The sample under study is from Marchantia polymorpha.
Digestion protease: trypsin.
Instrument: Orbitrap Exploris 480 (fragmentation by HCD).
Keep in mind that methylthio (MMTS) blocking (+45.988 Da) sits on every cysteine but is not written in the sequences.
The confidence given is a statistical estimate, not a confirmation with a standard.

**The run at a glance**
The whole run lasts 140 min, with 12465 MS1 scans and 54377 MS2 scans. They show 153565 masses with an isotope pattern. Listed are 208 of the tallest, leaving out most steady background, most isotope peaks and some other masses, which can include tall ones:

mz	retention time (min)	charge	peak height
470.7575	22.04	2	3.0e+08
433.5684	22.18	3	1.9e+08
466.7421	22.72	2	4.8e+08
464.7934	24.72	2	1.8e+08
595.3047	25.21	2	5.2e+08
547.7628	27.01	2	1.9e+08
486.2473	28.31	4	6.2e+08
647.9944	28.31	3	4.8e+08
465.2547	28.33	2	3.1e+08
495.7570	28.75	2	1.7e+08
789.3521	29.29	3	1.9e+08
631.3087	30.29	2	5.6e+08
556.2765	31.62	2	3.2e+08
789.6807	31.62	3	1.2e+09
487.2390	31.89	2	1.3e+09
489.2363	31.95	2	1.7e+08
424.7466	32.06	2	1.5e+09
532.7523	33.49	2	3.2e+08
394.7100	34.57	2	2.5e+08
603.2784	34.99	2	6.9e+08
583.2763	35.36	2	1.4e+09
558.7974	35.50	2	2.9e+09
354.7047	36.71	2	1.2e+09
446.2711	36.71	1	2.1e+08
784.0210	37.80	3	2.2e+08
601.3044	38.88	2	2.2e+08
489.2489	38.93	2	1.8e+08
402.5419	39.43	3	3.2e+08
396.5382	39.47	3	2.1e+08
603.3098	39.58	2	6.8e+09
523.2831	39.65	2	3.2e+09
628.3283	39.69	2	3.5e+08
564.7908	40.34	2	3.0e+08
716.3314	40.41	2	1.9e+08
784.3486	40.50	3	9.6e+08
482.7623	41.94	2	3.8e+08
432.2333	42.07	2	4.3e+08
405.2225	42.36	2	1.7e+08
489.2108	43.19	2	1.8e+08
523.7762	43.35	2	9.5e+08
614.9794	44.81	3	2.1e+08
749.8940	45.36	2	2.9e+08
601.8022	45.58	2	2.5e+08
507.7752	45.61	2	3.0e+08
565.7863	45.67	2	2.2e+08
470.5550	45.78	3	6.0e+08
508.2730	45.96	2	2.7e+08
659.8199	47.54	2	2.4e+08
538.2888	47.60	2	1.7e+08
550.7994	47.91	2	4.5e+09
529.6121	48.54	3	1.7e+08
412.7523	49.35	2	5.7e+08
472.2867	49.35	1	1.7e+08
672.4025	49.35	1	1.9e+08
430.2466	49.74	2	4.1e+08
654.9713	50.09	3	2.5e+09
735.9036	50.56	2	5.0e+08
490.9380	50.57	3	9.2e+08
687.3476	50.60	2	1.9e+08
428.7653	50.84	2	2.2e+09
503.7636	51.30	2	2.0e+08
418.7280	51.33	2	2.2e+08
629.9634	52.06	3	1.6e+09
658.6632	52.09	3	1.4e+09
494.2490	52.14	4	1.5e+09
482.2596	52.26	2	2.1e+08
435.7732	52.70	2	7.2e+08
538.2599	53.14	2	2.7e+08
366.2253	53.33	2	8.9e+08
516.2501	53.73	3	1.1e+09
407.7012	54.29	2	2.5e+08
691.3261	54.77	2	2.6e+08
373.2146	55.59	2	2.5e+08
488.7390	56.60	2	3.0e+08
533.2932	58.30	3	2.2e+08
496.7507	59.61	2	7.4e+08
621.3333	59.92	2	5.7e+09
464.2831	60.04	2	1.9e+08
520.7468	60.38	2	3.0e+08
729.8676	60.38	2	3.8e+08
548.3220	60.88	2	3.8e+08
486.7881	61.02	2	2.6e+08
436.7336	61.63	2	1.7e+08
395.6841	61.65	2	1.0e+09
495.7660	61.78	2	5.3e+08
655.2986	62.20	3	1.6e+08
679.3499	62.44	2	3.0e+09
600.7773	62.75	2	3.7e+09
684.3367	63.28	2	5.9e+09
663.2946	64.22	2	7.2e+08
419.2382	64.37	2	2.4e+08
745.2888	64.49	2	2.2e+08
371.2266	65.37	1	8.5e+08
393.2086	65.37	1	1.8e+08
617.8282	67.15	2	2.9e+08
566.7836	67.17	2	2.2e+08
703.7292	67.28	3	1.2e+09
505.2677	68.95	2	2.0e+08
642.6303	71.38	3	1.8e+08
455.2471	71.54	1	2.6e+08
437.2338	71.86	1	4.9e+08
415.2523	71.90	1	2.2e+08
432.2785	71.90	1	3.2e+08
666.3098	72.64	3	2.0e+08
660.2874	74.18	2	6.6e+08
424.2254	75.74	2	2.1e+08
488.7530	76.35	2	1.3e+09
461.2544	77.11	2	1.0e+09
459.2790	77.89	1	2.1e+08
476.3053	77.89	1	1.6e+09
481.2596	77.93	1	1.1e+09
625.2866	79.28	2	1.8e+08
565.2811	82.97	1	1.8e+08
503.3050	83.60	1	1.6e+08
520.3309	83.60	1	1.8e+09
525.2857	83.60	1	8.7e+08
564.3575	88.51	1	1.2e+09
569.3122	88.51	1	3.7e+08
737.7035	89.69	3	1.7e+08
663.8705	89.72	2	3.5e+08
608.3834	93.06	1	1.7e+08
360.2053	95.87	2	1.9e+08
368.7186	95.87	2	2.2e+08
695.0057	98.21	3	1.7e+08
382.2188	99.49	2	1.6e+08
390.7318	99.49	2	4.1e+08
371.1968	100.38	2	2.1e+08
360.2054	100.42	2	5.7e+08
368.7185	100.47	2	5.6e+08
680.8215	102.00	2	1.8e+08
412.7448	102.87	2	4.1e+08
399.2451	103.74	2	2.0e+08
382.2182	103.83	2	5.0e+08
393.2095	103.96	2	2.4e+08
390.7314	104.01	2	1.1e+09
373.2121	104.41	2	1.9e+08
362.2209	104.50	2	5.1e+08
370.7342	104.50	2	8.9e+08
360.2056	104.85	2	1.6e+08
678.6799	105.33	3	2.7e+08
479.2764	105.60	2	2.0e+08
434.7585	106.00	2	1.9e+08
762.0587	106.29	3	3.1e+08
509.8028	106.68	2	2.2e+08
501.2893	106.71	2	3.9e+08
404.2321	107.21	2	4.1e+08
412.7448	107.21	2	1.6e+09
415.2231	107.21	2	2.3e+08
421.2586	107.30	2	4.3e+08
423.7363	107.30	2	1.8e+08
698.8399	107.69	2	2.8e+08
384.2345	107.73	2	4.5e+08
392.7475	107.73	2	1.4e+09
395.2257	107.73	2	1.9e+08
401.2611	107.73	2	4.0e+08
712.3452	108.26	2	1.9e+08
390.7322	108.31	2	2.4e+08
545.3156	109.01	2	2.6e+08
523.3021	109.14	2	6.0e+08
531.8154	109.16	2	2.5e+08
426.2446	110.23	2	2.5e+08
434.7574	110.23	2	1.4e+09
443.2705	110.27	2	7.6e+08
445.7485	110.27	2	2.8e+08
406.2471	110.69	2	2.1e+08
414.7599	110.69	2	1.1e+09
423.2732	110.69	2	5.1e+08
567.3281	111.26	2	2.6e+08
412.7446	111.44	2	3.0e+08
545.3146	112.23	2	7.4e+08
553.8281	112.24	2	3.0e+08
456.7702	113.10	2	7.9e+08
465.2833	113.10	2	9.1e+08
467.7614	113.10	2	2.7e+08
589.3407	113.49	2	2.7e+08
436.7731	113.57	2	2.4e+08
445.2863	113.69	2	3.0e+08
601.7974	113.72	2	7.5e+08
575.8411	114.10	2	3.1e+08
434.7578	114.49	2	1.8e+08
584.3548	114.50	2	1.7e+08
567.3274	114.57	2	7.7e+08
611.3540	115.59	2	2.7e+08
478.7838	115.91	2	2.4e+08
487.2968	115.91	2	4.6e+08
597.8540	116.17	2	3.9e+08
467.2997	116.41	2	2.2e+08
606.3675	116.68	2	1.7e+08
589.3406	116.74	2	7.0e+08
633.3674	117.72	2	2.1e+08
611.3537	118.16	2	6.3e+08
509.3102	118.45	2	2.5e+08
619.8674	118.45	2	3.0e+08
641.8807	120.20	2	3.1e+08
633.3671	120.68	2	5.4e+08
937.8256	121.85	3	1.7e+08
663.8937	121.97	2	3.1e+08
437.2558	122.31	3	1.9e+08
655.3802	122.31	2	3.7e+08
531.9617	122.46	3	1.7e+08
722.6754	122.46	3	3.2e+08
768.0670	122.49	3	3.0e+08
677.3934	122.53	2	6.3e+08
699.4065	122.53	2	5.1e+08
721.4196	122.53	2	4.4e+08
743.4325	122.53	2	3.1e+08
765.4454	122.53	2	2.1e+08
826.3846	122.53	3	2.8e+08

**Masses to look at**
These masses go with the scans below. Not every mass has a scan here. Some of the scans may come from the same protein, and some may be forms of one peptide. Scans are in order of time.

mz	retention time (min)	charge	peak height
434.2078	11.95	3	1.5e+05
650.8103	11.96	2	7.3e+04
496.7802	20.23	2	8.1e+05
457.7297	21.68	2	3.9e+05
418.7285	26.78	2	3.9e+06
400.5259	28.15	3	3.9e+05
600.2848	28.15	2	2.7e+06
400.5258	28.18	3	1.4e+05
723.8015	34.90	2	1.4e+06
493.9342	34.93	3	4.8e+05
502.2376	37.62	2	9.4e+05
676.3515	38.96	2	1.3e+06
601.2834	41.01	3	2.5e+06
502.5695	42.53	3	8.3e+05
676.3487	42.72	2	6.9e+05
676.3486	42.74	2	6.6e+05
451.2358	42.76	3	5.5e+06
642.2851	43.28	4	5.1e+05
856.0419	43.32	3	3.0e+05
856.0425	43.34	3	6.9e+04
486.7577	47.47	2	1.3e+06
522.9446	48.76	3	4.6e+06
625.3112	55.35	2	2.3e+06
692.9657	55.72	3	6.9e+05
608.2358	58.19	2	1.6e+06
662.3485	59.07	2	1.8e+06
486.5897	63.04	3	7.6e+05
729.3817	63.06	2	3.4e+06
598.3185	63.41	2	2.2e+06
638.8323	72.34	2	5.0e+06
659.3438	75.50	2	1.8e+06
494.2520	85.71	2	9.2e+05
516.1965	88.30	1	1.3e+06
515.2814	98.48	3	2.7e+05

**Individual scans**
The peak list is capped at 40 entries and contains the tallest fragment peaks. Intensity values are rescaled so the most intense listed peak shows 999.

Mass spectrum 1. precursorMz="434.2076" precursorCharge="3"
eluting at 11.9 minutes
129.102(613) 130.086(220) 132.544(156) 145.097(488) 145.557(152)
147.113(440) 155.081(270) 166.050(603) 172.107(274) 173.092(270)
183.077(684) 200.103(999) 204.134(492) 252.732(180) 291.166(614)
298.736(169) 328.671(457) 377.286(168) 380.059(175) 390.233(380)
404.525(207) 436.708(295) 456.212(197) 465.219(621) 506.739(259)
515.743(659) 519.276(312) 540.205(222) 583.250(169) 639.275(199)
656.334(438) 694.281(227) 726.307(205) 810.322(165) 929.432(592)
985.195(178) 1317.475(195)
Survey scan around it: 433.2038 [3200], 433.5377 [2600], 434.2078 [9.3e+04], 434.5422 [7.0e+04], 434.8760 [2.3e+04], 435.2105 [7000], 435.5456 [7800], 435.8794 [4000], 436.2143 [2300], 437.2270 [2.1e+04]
Fragment ions:
200.103 → b2
183.077 → b2-NH3
515.743 → y10(2+)
465.219 → y9(2+)
291.166 → y3
129.102 → y1-H2O
929.432 → y9
204.134 → y2
145.097 → AT-CO internal
328.671 → y6(2+)
147.113 → y1
656.334 → y6
390.233 → y4
519.276 → y5
436.708 → y8(2+)
172.107 → a2
155.081 → AT-H2O internal
173.092 → AT internal
506.739 → y10-H2O(2+)
130.086 → y1-NH3
456.212 → y9-H2O(2+)
Candidates, best first:
#1 AQATGSEHEVSGK (confident)

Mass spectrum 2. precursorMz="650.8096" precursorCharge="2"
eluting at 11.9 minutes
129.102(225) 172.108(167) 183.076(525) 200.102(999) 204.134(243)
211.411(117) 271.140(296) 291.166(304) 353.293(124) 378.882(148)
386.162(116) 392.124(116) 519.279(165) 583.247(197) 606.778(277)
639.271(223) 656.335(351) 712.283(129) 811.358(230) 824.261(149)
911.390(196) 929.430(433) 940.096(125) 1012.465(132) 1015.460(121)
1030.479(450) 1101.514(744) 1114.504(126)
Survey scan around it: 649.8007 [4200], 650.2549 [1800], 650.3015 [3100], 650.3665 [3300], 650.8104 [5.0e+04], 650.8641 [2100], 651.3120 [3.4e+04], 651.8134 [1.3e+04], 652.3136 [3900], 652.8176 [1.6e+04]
Same neutral mass as scan 1, in a different charge state and at about the same time. The peaks in common include that scan's b2, y2, y3, y5, y6 and y9.
Fragment ions:
200.102 → b2
1101.514 → y11
183.076 → b2-NH3
1030.479 → y10
929.430 → y9
656.335 → y6
291.166 → y3
271.140 → b3
606.778 → y12-NH3(2+)
204.134 → y2
129.102 → y1-H2O
911.390 → b9
172.108 → a2
519.279 → y5
1012.465 → y10-H2O
Candidates, best first:
#1 AQATGSEHEVSGK (confident)

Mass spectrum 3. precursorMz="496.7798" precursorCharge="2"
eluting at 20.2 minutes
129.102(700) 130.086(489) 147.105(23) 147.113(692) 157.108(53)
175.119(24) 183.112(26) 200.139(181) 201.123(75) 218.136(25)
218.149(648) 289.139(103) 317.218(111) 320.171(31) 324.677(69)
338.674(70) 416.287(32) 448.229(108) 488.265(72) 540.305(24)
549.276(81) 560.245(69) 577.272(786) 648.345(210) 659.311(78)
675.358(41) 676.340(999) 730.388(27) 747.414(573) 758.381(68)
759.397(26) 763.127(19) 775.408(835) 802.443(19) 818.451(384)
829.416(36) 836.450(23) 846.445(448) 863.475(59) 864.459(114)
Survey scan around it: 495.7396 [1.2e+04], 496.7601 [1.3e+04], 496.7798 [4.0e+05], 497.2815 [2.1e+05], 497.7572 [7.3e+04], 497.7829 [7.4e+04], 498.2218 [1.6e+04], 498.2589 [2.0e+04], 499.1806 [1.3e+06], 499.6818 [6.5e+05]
Fragment ions:
676.340 → b5
775.408 → b6
577.272 → b4
129.102 → y1-H2O
147.113 → y1
218.149 → y2
747.414 → a6
130.086 → y1-NH3
846.445 → b7
818.451 → a7
648.345 → a5
200.139 → y2-H2O
317.218 → y3
448.229 → b3
289.139 → b4(2+)
549.276 → a4
659.311 → b5-NH3
201.123 → y2-NH3
488.265 → p-NH3(2+)
338.674 → b5(2+)
560.245 → b4-NH3
758.381 → b6-NH3
829.416 → b7-NH3
416.287 → y4
320.171 → b2
836.450 → y7
Candidates, best first:
#1 RYQEVVAK (confident)

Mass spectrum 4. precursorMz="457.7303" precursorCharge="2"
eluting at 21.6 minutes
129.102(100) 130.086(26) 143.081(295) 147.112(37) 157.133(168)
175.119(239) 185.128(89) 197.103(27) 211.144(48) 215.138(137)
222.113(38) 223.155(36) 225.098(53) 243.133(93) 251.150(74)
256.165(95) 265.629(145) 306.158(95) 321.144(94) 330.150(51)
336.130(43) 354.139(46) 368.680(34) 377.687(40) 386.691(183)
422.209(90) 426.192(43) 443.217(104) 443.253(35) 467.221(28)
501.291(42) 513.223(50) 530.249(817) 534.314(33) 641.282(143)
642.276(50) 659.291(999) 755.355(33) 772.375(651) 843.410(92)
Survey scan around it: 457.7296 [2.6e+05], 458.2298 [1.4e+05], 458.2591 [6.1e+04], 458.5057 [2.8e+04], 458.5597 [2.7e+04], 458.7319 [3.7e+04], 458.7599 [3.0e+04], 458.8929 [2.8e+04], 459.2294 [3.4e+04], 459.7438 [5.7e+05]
Fragment ions:
659.291 → y5
530.249 → y4
772.375 → y6
143.081 → b2
175.119 → y1
386.691 → y6(2+)
157.133 → AL-CO internal
265.629 → y4(2+)
641.282 → y5-H2O
215.138 → LE-CO internal
443.217 → y3
306.158 → y2
256.165 → b3
321.144 → y5-H2O(2+)
243.133 → LE internal
843.410 → y7
422.209 → y7(2+)
185.128 → AL internal
225.098 → SH internal
330.150 → y5(2+)
513.223 → y4-NH3
354.139 → ESH internal
426.192 → y3-NH3
336.130 → ESH-H2O internal
377.687 → y6-H2O(2+)
755.355 → y6-NH3
467.221 → LESH internal
197.103 → SH-CO internal
Candidates, best first:
#1 AALESHMR (confident)

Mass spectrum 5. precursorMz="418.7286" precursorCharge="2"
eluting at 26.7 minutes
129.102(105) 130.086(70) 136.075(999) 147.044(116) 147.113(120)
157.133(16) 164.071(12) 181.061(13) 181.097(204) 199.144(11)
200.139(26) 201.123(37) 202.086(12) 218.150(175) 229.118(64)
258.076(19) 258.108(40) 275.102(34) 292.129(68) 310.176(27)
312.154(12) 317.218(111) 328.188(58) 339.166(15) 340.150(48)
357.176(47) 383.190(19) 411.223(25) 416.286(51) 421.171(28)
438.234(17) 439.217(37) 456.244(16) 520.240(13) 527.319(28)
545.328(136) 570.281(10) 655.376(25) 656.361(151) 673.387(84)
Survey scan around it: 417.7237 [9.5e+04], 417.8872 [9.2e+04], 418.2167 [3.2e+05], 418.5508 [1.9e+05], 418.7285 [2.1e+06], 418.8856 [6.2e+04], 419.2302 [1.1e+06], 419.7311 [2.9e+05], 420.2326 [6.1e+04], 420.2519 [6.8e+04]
Relative to scan 3, the neutral mass is about 156.10 Da lighter. Recurring here: that scan's y1, y2, y3 and y4. Moved by the same mass: that scan's b3 to 292.129 (b2 here), b4 to 421.171 (b3 here), b5 to 520.240 (b4 here).
Fragment ions:
136.075 → imm(Y)
218.150 → y2
656.361 → y6-NH3
545.328 → y5
147.113 → y1
317.218 → y3
129.102 → y1-H2O
673.387 → y6
130.086 → y1-NH3
292.129 → b2
229.118 → EV internal
328.188 → EVV internal
416.286 → y4
357.176 → QEV internal
258.108 → QE internal
201.123 → y2-NH3
275.102 → b2-NH3
421.171 → b3
527.319 → y5-H2O
310.176 → EVV-H2O internal
200.139 → y2-H2O
655.376 → y6-H2O
456.244 → QEVV internal
339.166 → QEV-H2O internal
520.240 → b4
199.144 → VV internal
Candidates, best first:
#1 YQEVVAK (confident)

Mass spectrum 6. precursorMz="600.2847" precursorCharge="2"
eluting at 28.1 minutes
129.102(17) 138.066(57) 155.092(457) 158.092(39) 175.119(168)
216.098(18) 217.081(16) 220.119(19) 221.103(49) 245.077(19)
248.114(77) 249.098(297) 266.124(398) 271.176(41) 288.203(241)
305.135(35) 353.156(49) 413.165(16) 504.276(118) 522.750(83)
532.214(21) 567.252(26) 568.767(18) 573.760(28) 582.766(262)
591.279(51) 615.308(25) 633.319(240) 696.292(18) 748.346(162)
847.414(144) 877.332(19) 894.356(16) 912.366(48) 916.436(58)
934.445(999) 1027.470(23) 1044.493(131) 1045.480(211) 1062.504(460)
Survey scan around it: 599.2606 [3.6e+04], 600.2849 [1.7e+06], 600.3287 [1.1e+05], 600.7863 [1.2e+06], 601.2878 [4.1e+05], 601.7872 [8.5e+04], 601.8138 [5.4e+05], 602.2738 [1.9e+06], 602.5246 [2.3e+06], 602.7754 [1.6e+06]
Fragment ions:
934.445 → y8
1062.504 → y9
266.124 → b2
249.098 → b2-NH3
288.203 → y2
633.319 → y5
1045.480 → y9-NH3
175.119 → y1
748.346 → y6
847.414 → y7
1044.493 → y9-H2O
504.276 → y4
522.750 → y9-H2O(2+)
248.114 → b2-H2O
916.436 → y8-H2O
591.279 → p-H2O(2+)
353.156 → b3
912.366 → b8
271.176 → y2-NH3
158.092 → y1-NH3
567.252 → b5
615.308 → y5-H2O
245.077 → DE internal
696.292 → b6
216.098 → QS internal
894.356 → b8-H2O
217.081 → ES internal
Candidates, best first:
#1 HQSVDESELR (confident)

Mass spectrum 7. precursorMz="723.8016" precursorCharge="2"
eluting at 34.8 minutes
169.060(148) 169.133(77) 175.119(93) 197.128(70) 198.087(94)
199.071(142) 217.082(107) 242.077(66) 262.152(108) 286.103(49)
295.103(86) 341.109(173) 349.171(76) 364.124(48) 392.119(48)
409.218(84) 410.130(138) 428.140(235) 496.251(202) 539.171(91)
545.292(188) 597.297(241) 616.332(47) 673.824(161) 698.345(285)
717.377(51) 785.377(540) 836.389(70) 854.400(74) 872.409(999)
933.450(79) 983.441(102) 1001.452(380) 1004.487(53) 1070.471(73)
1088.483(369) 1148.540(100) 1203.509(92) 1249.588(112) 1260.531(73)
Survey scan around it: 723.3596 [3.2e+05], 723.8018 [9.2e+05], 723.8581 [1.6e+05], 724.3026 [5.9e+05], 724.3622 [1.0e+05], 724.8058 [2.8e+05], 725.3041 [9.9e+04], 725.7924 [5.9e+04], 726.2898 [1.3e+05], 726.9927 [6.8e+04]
Fragment ions:
872.409 → y8
785.377 → y7
1001.452 → y9
1088.483 → y10
698.345 → y6
597.297 → y5
428.140 → b5-H2O
496.251 → y4
341.109 → b4-H2O
169.060 → b2-H2O
199.071 → SE-H2O internal
262.152 → y2
217.082 → SE internal
983.441 → y9-H2O
175.119 → y1
1203.509 → y11
409.218 → y3
854.400 → y8-H2O
1260.531 → y12
1070.471 → y10-H2O
Candidates, best first:
#1 EGGDSESSTTSFSR (confident)

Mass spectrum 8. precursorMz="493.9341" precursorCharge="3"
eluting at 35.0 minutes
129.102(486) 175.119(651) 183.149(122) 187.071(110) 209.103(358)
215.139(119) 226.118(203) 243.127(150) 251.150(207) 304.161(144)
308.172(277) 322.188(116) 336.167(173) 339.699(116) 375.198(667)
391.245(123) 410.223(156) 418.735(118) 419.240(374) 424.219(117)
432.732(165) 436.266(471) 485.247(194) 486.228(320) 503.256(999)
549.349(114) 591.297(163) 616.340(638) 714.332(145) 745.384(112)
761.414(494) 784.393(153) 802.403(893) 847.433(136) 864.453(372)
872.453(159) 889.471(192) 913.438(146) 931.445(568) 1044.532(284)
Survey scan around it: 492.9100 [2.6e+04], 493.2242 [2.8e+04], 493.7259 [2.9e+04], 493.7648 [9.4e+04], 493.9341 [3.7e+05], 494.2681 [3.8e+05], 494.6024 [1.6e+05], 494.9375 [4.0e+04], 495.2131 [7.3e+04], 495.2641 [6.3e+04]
Fragment ions:
503.256 → y4
802.403 → y7
375.198 → y3
175.119 → y1
616.340 → y5
931.445 → y8
436.266 → b4
419.240 → b4-NH3
864.453 → b8
209.103 → AH internal
486.228 → y4-NH3
1044.532 → y9
308.172 → VAH internal
251.150 → HL internal
485.247 → y4-H2O
432.732 → b8(2+)
591.297 → y10(2+)
784.393 → y7-H2O
243.127 → y4-H2O(2+)
913.438 → y8-H2O
304.161 → y2
847.433 → b8-NH3
424.219 → b8-NH3(2+)
322.188 → AHL internal
339.699 → b6(2+)
549.349 → b5
745.384 → y6
187.071 → EG internal
Candidates, best first:
#1 KVAHLEGELQAER (confident)

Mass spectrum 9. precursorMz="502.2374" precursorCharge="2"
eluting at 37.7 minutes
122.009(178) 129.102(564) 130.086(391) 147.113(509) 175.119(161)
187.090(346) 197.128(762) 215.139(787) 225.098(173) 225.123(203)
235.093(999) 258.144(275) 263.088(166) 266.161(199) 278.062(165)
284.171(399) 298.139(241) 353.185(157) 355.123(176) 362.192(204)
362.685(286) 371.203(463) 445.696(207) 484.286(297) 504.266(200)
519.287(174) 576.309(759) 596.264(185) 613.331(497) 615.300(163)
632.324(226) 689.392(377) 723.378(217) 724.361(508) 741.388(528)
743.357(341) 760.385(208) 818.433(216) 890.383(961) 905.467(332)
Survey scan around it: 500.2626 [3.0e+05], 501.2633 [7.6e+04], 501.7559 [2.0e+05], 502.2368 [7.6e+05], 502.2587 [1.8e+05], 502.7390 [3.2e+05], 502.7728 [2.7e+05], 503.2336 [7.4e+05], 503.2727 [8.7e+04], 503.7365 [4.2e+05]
Fragment ions:
235.093 → a2
890.383 → y7
129.102 → y1-H2O
741.388 → y6
147.113 → y1
724.361 → y6-NH3
613.331 → y5
371.203 → y3
284.171 → y2
130.086 → y1-NH3
484.286 → y4
362.685 → y6-NH3(2+)
723.378 → y6-H2O
445.696 → y7(2+)
362.192 → y6-H2O(2+)
266.161 → y2-H2O
225.098 → SH internal
263.088 → b2
278.062 → CQ internal
Candidates, best first:
#1 LCQELSHK (confident)

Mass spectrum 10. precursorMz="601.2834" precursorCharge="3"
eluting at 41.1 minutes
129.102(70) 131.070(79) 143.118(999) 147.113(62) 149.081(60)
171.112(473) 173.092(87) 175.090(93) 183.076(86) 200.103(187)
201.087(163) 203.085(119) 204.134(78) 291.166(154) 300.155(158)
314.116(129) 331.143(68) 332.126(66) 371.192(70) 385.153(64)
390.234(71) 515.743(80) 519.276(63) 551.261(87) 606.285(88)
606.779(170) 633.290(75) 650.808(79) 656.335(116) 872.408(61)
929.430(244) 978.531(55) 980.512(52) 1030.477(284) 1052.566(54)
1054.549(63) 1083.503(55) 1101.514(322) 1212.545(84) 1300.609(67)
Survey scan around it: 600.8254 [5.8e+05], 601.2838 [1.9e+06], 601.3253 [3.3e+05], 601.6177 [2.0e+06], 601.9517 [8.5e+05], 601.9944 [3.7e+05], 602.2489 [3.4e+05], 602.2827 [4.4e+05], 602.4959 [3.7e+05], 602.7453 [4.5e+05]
Against scan 2, this peptide measures about 501.22 Da heavier. Shared peaks include scan 2's y2, y3, y5, y6, y9, y10 and y11.
Fragment ions:
143.118 → a2
171.112 → b2
1101.514 → y11
1030.477 → y10
929.430 → y9
200.103 → AQ internal
606.779 → y12-NH3(2+)
201.087 → EA internal
300.155 → b3
291.166 → y3
314.116 → EAM-H2O internal
203.085 → AM internal
656.335 → y6
175.090 → AM-CO internal
606.285 → y12-H2O(2+)
173.092 → AT internal
551.261 → y11(2+)
183.076 → EA-H2O internal
1212.545 → y12-NH3
515.743 → y10(2+)
650.808 → y13(2+)
204.134 → y2
390.234 → y4
129.102 → y1-H2O
371.192 → b4
331.143 → MAQ internal
1300.609 → y13
332.126 → EAM internal
519.276 → y5
147.113 → y1
872.408 → y8
1083.503 → y11-H2O
Candidates, best first:
#1 AVEAMAQATGSEHEVSGK (confident)

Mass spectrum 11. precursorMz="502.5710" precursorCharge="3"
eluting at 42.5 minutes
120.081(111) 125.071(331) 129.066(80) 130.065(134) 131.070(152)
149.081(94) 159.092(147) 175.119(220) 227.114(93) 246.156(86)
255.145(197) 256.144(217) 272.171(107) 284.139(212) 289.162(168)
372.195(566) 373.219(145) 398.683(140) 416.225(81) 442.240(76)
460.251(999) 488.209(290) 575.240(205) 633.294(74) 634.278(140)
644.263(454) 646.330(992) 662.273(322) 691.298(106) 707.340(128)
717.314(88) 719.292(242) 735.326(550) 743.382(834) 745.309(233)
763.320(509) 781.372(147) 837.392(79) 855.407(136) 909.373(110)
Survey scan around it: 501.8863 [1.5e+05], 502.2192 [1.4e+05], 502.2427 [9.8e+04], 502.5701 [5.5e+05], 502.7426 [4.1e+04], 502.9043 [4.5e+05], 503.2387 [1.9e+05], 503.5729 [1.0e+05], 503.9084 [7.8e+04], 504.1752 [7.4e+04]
Fragment ions:
460.251 → y4
646.330 → y5
743.382 → y6
372.195 → y6(2+)
735.326 → a7
763.320 → b7
644.263 → b6-H2O
662.273 → b6
488.209 → b4
745.309 → b7-H2O
175.119 → y1
256.144 → PW-CO internal
284.139 → PW internal
575.240 → b5
255.145 → y2-NH3
159.092 → imm(W)
373.219 → y3
634.278 → a6
272.171 → y2
227.114 → b2-NH3
442.240 → y4-H2O
Candidates, best first:
#1 SREDSSTPWSTPR (confident)

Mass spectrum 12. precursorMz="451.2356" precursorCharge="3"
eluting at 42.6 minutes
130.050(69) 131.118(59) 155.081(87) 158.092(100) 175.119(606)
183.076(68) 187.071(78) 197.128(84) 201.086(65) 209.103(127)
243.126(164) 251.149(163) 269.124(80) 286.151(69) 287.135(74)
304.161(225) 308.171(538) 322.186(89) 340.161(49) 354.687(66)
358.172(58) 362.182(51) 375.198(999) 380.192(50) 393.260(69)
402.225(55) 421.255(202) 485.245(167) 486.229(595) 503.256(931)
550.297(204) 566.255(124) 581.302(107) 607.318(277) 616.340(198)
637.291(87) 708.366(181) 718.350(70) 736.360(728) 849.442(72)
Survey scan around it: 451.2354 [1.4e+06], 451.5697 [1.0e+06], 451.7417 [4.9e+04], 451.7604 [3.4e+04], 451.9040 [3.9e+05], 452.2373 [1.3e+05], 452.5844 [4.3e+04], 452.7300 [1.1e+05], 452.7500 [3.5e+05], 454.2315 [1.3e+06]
Compared with scan 8, this peptide measures about 128.10 Da lighter. Recurring here: that scan's y1, y2, y3, y4 and y5. Shifted by that mass: that scan's b4 to 308.171 (b3 here), b5 to 421.255 (b4 here), b8 to 736.360 (b7 here).
Fragment ions:
375.198 → y3
503.256 → y4
736.360 → b7
175.119 → y1
486.229 → y4-NH3
308.171 → b3
607.318 → b6
304.161 → y2
550.297 → b5
421.255 → b4
616.340 → y5
708.366 → a7
485.245 → y4-H2O
243.126 → y4-H2O(2+)
251.149 → HL internal
209.103 → AH internal
158.092 → y1-NH3
322.186 → AHL internal
187.071 → EG internal
287.135 → y2-NH3
849.442 → b8
718.350 → b7-H2O
393.260 → a4
286.151 → y2-H2O
183.076 → AE-H2O internal
201.086 → AE internal
358.172 → y3-NH3
362.182 → HLE-H2O internal
380.192 → HLE internal
Candidates, best first:
#1 VAHLEGELQAER (confident)

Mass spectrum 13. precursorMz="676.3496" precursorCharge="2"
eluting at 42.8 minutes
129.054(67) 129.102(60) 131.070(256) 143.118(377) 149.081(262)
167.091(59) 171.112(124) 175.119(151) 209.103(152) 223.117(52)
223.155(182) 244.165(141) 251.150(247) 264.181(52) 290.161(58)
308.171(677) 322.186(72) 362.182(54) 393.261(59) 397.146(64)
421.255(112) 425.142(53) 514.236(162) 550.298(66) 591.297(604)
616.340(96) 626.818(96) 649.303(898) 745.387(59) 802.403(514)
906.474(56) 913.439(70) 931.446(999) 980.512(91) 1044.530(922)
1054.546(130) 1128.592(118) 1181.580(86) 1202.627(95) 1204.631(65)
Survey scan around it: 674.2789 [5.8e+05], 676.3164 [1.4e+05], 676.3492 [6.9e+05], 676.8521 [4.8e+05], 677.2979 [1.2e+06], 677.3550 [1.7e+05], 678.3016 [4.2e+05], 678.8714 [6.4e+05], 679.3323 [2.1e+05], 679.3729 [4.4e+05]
The same neutral mass as scan 12, at another charge and at about the same time. Recurring here: that scan's b3, b4, b5, y1 and y5.
Fragment ions:
931.446 → y8
1044.530 → y9
308.171 → b3
591.297 → y10(2+)
802.403 → y7
143.118 → a2
251.150 → HL internal
223.155 → HL-CO internal
209.103 → AH internal
175.119 → y1
171.112 → b2
421.255 → b4
616.340 → y5
626.818 → y11(2+)
1181.580 → y10
322.186 → AHL internal
913.439 → y8-H2O
550.298 → b5
745.387 → y6
393.261 → a4
290.161 → b3-H2O
Candidates, best first:
#1 VAHLEGELQAER (confident)

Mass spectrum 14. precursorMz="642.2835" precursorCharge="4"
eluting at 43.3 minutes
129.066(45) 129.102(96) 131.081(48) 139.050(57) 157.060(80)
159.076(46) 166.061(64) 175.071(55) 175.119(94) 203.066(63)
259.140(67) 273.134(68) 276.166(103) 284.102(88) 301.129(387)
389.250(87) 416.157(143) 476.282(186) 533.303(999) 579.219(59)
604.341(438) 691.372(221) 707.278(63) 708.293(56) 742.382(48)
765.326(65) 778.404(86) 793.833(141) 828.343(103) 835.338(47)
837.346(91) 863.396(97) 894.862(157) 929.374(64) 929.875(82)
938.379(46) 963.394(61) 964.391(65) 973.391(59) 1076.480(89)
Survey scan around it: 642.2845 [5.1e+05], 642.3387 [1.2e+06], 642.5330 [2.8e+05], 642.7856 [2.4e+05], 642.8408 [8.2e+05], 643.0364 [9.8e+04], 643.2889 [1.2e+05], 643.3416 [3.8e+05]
Fragment ions:
533.303 → y5
604.341 → y6
301.129 → b2
691.372 → y7
476.282 → y4
894.862 → b16(2+)
416.157 → b3
793.833 → b14(2+)
276.166 → y2
828.343 → b15-H2O(2+)
175.119 → y1
837.346 → b15(2+)
1076.480 → b8
389.250 → y3
778.404 → y8
929.875 → b17-H2O(2+) isotope
157.060 → SS-H2O internal
273.134 → a2
259.140 → y2-NH3
964.391 → b7 isotope
765.326 → b13(2+)
929.374 → b17-H2O(2+)
707.278 → b5
203.066 → SN(deam) internal
963.394 → b7
973.391 → b18-NH3(2+)
579.219 → b4
175.071 → SS internal
131.081 → SA-CO internal
835.338 → b6
159.076 → SA internal
938.379 → b17(2+)
129.066 → AG internal
Candidates, best first:
#1 YHDYQQQLHSN(deam)GGGSDSSAGSITR (probable)

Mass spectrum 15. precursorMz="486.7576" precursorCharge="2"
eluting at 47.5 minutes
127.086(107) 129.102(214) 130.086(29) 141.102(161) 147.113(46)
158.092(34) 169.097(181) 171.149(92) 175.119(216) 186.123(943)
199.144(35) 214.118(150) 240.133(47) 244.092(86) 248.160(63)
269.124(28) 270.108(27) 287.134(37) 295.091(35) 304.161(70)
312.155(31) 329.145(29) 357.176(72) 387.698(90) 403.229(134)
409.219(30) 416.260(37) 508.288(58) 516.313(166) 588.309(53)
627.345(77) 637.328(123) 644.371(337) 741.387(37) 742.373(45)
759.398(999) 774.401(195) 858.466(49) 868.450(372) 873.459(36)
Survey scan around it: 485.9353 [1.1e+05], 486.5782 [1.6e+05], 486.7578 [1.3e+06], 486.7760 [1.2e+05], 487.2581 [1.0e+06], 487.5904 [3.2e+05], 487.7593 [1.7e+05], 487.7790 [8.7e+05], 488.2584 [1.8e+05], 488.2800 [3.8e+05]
Fragment ions:
759.398 → y6
186.123 → a2
644.371 → y5
175.119 → y1
516.313 → y4
214.118 → b2
403.229 → y3
244.092 → DQ internal
627.345 → y5-NH3
357.176 → DQL internal
304.161 → y2
858.466 → y7
742.373 → y6-NH3
741.387 → y6-H2O
287.134 → y2-NH3
158.092 → y1-NH3
329.145 → b3
Candidates, best first:
#1 NVDQLVER (confident)

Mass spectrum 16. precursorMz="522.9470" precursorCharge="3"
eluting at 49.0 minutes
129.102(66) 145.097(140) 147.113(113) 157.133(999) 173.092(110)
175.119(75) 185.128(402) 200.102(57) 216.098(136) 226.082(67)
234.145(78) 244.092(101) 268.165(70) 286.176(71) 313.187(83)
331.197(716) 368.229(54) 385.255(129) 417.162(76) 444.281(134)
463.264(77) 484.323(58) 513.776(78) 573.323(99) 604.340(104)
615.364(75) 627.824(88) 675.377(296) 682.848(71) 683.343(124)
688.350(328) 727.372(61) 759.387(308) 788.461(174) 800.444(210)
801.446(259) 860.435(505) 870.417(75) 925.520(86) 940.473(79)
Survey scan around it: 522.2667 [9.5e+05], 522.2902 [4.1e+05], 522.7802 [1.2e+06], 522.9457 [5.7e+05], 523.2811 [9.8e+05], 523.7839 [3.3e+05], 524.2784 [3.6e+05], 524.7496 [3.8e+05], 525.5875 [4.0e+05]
Fragment ions:
157.133 → a2
185.128 → b2
688.350 → b13-NH3(2+)
675.377 → y6
788.461 → y7
145.097 → AT-CO internal
216.098 → QS internal
683.343 → y12-NH3(2+)
173.092 → AT internal
604.340 → y5
627.824 → y11(2+)
925.520 → y8
313.187 → b3
463.264 → y8(2+)
175.119 → y1
682.848 → y12-H2O(2+)
727.372 → y13(2+)
200.102 → AQ internal
Candidates, best first:
#1 LAQAEEHLATLQSR (confident)
Probably co-isolated: ALTADELPSK (2+, m/z 522.78): y1 147.113, y2 234.145, b3 286.176, y3 331.197, y4 444.281, y5 573.323, y7 759.387, y8 860.435

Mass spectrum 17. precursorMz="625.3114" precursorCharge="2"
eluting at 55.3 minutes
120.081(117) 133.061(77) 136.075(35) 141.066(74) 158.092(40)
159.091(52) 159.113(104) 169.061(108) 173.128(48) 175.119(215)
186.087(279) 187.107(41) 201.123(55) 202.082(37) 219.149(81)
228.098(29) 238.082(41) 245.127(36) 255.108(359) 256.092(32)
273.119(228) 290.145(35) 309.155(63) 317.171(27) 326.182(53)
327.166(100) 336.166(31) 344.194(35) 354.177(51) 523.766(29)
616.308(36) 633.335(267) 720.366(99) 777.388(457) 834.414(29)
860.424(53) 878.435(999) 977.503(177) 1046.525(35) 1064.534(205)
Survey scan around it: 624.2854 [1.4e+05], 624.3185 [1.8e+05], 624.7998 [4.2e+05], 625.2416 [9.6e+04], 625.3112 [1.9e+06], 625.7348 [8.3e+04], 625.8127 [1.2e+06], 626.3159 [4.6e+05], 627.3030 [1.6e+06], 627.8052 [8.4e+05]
Fragment ions:
878.435 → y8
777.388 → y7
255.108 → b3-H2O
186.087 → b2
633.335 → y5
273.119 → b3
175.119 → y1
1064.534 → y10
977.503 → y9
120.081 → imm(F)
169.061 → b2-NH3
159.113 → SV-CO internal
720.366 → y6
201.123 → VT internal
860.424 → y8-H2O
354.177 → b4-H2O
173.128 → VT-CO internal
187.107 → SV internal
158.092 → a2
202.082 → NS internal
245.127 → a3
616.308 → p-H2O(2+)
1046.525 → y10-H2O
344.194 → PFV internal
290.145 → y2
256.092 → b3-NH3
523.766 → y10-H2O(2+)
Candidates, best first:
#1 ANSVTGSPFVDR (confident)

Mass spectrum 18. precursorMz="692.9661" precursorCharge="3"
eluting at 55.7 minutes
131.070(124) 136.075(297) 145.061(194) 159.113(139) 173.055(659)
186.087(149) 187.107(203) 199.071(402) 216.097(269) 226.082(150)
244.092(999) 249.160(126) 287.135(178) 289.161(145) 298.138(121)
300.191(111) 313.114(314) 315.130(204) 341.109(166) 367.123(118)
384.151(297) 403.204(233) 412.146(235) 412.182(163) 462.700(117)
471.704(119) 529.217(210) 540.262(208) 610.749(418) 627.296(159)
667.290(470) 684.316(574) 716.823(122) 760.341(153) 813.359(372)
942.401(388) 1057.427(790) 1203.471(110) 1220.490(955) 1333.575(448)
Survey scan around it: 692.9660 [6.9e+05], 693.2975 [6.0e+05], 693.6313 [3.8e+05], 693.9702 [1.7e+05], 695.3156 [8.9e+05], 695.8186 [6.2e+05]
Fragment ions:
244.092 → b3
1220.490 → y11
1057.427 → y10
173.055 → b2
684.316 → y7
667.290 → y12(2+)
1333.575 → y12
610.749 → y11(2+)
942.401 → y9
813.359 → y8
136.075 → imm(Y)
216.097 → a3
412.146 → b5-NH3
403.204 → y4
529.217 → y10(2+)
540.262 → y5
315.130 → b4
187.107 → SV internal
145.061 → a2
287.135 → a4
627.296 → y6
760.341 → y14(2+)
226.082 → b3-H2O
186.087 → AN internal
289.161 → y3
159.113 → SV-CO internal
716.823 → y13(2+)
471.704 → y9(2+)
462.700 → y9-H2O(2+)
300.191 → SVL internal
1203.471 → y11-NH3
Candidates, best first:
#1 N(deam)GAANESVLYDEEGSHNGGR (probable)

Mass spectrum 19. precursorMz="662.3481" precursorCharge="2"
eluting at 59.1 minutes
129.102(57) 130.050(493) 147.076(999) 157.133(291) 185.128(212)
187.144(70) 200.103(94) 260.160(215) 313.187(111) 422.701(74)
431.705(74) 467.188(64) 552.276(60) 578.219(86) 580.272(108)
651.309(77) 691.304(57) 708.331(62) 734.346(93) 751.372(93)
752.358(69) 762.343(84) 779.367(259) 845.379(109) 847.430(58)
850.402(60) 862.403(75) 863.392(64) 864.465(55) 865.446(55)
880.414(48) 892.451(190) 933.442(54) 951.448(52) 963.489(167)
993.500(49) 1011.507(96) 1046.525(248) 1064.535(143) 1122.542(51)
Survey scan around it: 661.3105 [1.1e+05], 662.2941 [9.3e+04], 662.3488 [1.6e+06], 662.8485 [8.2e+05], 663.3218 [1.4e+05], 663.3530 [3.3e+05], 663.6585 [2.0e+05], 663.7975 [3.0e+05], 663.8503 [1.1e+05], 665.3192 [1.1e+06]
Fragment ions:
147.076 → y1
130.050 → y1-NH3
157.133 → a2
779.367 → b7
1046.525 → b10-H2O
260.160 → y2
185.128 → b2
892.451 → b8
963.489 → b9
1064.535 → b10
313.187 → b3
1011.507 → y9
200.103 → AQ internal
751.372 → a7
762.343 → b7-NH3
467.188 → AEEH internal
1122.542 → y10-NH3
993.500 → y9-H2O
Candidates, best first:
#1 LAQAEEHLATLQ (confident)

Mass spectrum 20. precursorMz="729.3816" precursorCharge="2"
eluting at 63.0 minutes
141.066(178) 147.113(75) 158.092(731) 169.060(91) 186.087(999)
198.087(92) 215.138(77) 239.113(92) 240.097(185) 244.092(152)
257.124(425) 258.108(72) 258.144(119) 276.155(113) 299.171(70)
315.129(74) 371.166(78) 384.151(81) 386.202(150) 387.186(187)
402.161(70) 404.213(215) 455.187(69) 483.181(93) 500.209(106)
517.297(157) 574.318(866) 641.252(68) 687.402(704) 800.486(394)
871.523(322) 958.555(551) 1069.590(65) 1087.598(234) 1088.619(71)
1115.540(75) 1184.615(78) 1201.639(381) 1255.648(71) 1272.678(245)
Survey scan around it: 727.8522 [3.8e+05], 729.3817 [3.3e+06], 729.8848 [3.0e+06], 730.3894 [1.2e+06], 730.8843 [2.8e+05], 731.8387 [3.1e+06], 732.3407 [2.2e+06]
Fragment ions:
186.087 → b2
574.318 → y5
158.092 → a2
687.402 → y6
958.555 → y9
257.124 → b3
800.486 → y7
1201.639 → y11
871.523 → y8
1272.678 → y12
1087.598 → y10
404.213 → y3
387.186 → y3-NH3
240.097 → b3-NH3
517.297 → y4
244.092 → NE internal
386.202 → y3-H2O
258.144 → y2-H2O
276.155 → y2
500.209 → b5
483.181 → b5-NH3
239.113 → b3-H2O
169.060 → b2-NH3
371.166 → b4
1184.615 → y11-NH3
147.113 → y1
315.129 → ANE internal
258.108 → QE internal
1255.648 → y12-NH3
402.161 → ANES internal
299.171 → GLQ internal
641.252 → b7-NH3
1069.590 → y10-H2O
Candidates, best first:
#1 NAANESAIIGLQEK (confident)

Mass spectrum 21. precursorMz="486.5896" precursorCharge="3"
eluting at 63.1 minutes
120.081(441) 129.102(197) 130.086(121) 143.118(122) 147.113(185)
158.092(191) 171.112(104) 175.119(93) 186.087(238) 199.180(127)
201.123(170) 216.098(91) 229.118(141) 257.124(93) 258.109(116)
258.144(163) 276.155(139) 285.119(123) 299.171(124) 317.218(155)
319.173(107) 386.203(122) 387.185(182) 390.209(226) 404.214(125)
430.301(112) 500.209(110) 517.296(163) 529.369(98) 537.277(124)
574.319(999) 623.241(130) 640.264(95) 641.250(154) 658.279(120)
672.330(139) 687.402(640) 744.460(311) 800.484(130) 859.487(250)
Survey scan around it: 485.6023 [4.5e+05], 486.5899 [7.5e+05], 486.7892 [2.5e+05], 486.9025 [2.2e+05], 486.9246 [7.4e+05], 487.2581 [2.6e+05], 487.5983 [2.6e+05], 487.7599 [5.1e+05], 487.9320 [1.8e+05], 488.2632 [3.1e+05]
Same neutral mass as scan 20, at another charge and at about the same time. The peaks in common include scan 20's b5, y1, y2, y3, y4, y5, y6 and y7.
Fragment ions:
574.319 → y5
687.402 → y6
186.087 → b2
129.102 → y1-H2O
158.092 → a2
147.113 → y1
387.185 → y3-NH3
258.144 → y2-H2O
517.296 → y4
641.250 → b7-NH3
276.155 → y2
800.484 → y7
404.214 → y3
299.171 → GLQ internal
386.203 → y3-H2O
143.118 → IG-CO internal
130.086 → y1-NH3
658.279 → b7
258.109 → QE internal
500.209 → b5
171.112 → IG internal
640.264 → b7-H2O
257.124 → b3
Candidates, best first:
#1 NAANESAIIGLQEK (confident)

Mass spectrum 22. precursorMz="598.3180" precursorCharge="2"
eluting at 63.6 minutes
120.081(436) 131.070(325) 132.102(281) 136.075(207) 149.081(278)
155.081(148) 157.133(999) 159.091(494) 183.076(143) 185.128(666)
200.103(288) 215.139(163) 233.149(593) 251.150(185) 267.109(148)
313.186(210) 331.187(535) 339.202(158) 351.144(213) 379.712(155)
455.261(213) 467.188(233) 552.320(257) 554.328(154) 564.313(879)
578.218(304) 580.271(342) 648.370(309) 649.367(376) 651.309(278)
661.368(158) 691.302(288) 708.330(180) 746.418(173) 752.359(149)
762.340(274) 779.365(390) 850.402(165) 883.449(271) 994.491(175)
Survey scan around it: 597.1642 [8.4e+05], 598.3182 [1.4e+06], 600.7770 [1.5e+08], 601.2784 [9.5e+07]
Compared with scan 19, this peptide measures about 128.06 Da lighter. The peaks in common include scan 19's b2, b3 and b7. Moved by the same mass: that scan's y2 to 132.102 (y1 here), y9 to 883.449 (y8 here).
Fragment ions:
157.133 → a2
185.128 → b2
233.149 → y2
779.365 → b7
132.102 → y1
762.340 → b7-NH3
883.449 → y8
467.188 → AEEH internal
313.186 → b3
994.491 → y9-NH3
215.139 → y2-H2O
554.328 → y5
Candidates, best first:
#1 LAQAEEHLATL (confident)

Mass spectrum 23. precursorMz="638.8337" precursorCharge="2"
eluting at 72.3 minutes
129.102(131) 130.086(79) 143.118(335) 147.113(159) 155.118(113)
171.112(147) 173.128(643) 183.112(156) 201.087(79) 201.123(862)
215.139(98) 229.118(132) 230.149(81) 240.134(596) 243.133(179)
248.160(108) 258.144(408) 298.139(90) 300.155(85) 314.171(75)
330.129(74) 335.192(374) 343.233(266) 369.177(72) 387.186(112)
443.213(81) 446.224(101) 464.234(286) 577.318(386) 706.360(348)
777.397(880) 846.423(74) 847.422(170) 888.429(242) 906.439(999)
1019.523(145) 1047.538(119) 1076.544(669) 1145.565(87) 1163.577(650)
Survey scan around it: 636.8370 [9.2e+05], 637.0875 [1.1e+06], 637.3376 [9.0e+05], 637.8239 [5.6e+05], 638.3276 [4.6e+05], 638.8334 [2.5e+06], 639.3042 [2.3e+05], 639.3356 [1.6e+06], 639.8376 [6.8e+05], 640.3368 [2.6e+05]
Fragment ions:
906.439 → y8
777.397 → y7
201.123 → b2
1076.544 → y10
1163.577 → y11
173.128 → a2
240.134 → b3-H2O
258.144 → b3
577.318 → y5
335.192 → y3
706.360 → y6
143.118 → GL-CO internal
464.234 → y4
888.429 → y8-H2O
243.133 → LE internal
147.113 → y1
183.112 → b2-H2O
171.112 → GL internal
1019.523 → y9
129.102 → y1-H2O
387.186 → SGLE internal
248.160 → y2
446.224 → y4-H2O
215.139 → LE-CO internal
1145.565 → y11-H2O
300.155 → GLE internal
230.149 → a3
443.213 → LEAE internal
130.086 → y1-NH3
201.087 → EA internal
314.171 → LEA internal
330.129 → EAE internal
Candidates, best first:
#1 LSGLEAELESTK (confident)

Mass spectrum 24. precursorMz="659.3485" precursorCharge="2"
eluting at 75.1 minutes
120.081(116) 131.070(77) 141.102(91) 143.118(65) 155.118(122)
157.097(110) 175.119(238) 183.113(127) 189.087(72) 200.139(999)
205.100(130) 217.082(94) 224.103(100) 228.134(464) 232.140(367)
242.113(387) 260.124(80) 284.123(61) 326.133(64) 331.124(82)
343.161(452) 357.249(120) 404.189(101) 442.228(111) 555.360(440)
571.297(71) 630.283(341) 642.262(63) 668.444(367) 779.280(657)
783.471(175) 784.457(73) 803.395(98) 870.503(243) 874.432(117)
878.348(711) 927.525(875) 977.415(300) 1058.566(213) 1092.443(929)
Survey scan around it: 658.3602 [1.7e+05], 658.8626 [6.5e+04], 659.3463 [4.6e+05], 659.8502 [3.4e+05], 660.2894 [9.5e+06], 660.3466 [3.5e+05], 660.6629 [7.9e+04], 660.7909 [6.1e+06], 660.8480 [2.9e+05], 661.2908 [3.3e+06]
Fragment ions:
927.525 → y9
555.360 → y5
242.113 → b3-H2O
668.444 → y6
870.503 → y8
175.119 → y1
1058.566 → y10
783.471 → y7
260.124 → b3
Candidates, best first:
#1 ASTMGSDLPAIVR (probable)
Probably co-isolated: SENLAAMEDPLK (2+, m/z 659.32): b2 217.082, b3 331.124, y3 357.249, y7 803.395, y8 874.432

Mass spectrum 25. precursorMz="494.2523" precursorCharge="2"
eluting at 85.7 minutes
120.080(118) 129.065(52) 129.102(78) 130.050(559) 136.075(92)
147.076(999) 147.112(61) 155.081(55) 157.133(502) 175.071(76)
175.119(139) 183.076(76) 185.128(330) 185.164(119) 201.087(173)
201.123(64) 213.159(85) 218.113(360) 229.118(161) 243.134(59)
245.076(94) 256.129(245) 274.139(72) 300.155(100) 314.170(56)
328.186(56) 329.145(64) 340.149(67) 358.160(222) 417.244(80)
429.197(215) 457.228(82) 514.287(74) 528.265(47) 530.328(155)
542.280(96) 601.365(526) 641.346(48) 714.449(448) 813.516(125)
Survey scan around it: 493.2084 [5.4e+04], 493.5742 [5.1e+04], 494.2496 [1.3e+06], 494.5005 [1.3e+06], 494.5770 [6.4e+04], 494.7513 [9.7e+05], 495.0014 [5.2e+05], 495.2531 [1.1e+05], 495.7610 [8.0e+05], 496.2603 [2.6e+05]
Fragment ions:
147.076 → y1
130.050 → y1-NH3
157.133 → a2
218.113 → y2
185.128 → b2
358.160 → LED internal
429.197 → b4
201.087 → y2-NH3
229.118 → DL internal
185.164 → LV-CO internal
300.155 → VEA internal
542.280 → b5
245.076 → ED internal
213.159 → LV internal
457.228 → EDLV internal
514.287 → a5
340.149 → LED-H2O internal
329.145 → y3-H2O
201.123 → DL-CO internal
243.134 → LE internal
328.186 → DLV internal
314.170 → b3
129.065 → y1-H2O
641.346 → b6
Candidates, best first:
#1 ALEDLVEAQ (confident)

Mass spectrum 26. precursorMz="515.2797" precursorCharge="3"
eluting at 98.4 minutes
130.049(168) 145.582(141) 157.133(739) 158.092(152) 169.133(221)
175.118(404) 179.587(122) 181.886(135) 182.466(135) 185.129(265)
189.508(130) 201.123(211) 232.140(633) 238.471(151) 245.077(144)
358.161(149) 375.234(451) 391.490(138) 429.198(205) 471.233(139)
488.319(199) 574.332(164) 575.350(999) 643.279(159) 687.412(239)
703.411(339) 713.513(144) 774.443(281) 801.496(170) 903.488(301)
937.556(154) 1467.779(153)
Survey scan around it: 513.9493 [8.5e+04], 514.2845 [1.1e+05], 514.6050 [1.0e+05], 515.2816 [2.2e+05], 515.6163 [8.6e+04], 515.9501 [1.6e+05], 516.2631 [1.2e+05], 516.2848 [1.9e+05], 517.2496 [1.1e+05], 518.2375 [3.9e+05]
Relative to scan 25, this peptide measures about 556.33 Da heavier. The peaks in common include scan 25's b2 and b4. Moved by the same mass: scan 25's y1 to 703.411 (y6 here), y2 to 774.443 (y7 here).
Fragment ions:
575.350 → y5
157.133 → a2
375.234 → y3
175.118 → y1
703.411 → y6
903.488 → y8
774.443 → y7
185.129 → b2
201.123 → SI internal
429.198 → b4
488.319 → y4
158.092 → y1-NH3
358.161 → LED internal
245.077 → ED internal
Candidates, best first:
#1 ALEDLVEAQSISLR (confident)

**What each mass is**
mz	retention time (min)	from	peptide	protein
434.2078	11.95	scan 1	AQATGSEHEVSGK	Uncharacterized protein (A0AAF6ASG5)
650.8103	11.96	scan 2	AQATGSEHEVSGK	Uncharacterized protein (A0AAF6ASG5)
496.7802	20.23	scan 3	RYQEVVAK	Uncharacterized protein (A0AAF6ASG5)
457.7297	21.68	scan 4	AALESHMR	Uncharacterized protein (A0AAF6ASG5)
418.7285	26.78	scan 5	YQEVVAK	Uncharacterized protein (A0AAF6ASG5)
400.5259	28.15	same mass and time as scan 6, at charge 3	HQSVDESELR	Uncharacterized protein (A0AAF6ASG5)
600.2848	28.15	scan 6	HQSVDESELR	Uncharacterized protein (A0AAF6ASG5)
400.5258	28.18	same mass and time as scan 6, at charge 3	HQSVDESELR	Uncharacterized protein (A0AAF6ASG5)
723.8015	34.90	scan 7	EGGDSESSTTSFSR	Uncharacterized protein (A0AAF6ASG5)
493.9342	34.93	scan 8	KVAHLEGELQAER	Uncharacterized protein (A0AAF6ASG5)
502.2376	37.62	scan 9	LCQELSHK	Uncharacterized protein (A0AAF6ASG5)
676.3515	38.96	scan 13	VAHLEGELQAER	Uncharacterized protein (A0AAF6ASG5)
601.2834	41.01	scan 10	AVEAMAQATGSEHEVSGK	Uncharacterized protein (A0AAF6ASG5)
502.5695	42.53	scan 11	SREDSSTPWSTPR	Uncharacterized protein (A0AAF6ASG5)
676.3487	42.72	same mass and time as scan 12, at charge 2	VAHLEGELQAER	Uncharacterized protein (A0AAF6ASG5)
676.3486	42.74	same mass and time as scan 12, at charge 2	VAHLEGELQAER	Uncharacterized protein (A0AAF6ASG5)
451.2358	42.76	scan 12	VAHLEGELQAER	Uncharacterized protein (A0AAF6ASG5)
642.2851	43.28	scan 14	YHDYQQQLHSN(deam)GGGSDSSAGSITR	Uncharacterized protein (A0AAF6ASG5)
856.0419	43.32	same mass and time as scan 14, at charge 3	YHDYQQQLHSN(deam)GGGSDSSAGSITR	Uncharacterized protein (A0AAF6ASG5)
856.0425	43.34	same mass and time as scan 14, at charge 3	YHDYQQQLHSN(deam)GGGSDSSAGSITR	Uncharacterized protein (A0AAF6ASG5)
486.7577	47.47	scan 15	NVDQLVER	Uncharacterized protein (A0AAF6ASG5)
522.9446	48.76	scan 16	LAQAEEHLATLQSR	Uncharacterized protein (A0AAF6ASG5)
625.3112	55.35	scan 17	ANSVTGSPFVDR	Uncharacterized protein (A0AAF6ASG5)
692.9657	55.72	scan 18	N(deam)GAANESVLYDEEGSHNGGR	Uncharacterized protein (A0AAF6ASG5)
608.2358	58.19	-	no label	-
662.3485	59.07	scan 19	LAQAEEHLATLQ	Uncharacterized protein (A0AAF6ASG5)
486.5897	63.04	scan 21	NAANESAIIGLQEK	Uncharacterized protein (A0AAF6ASG5)
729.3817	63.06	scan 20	NAANESAIIGLQEK	Uncharacterized protein (A0AAF6ASG5)
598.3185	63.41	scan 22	LAQAEEHLATL	Uncharacterized protein (A0AAF6ASG5)
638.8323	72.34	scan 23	LSGLEAELESTK	Uncharacterized protein (A0AAF6ASG5)
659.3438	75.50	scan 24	ASTMGSDLPAIVR	Uncharacterized protein (A0AAF6ASG5)
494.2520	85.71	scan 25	ALEDLVEAQ	Uncharacterized protein (A0AAF6ASG5)
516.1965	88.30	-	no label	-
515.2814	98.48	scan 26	ALEDLVEAQSISLR	Uncharacterized protein (A0AAF6ASG5)

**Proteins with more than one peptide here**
- Scans 1, 2, 3, 4, 5, 6, 7, 8, 9, 10, 11, 12, 13, 14, 15, 16, 17, 18, 19, 20, 21, 22, 23, 24, 25 and 26: 23 peptides of Uncharacterized protein (Mp_1g20920, A0AAF6ASG5). These scans cover residues 557-592, 611-644, 680-692, 697-714, 785-792, 817-824, 830-841, 906-918, 920-951, 962-971, 1059-1083 and 1204-1217 of its 1229 residues.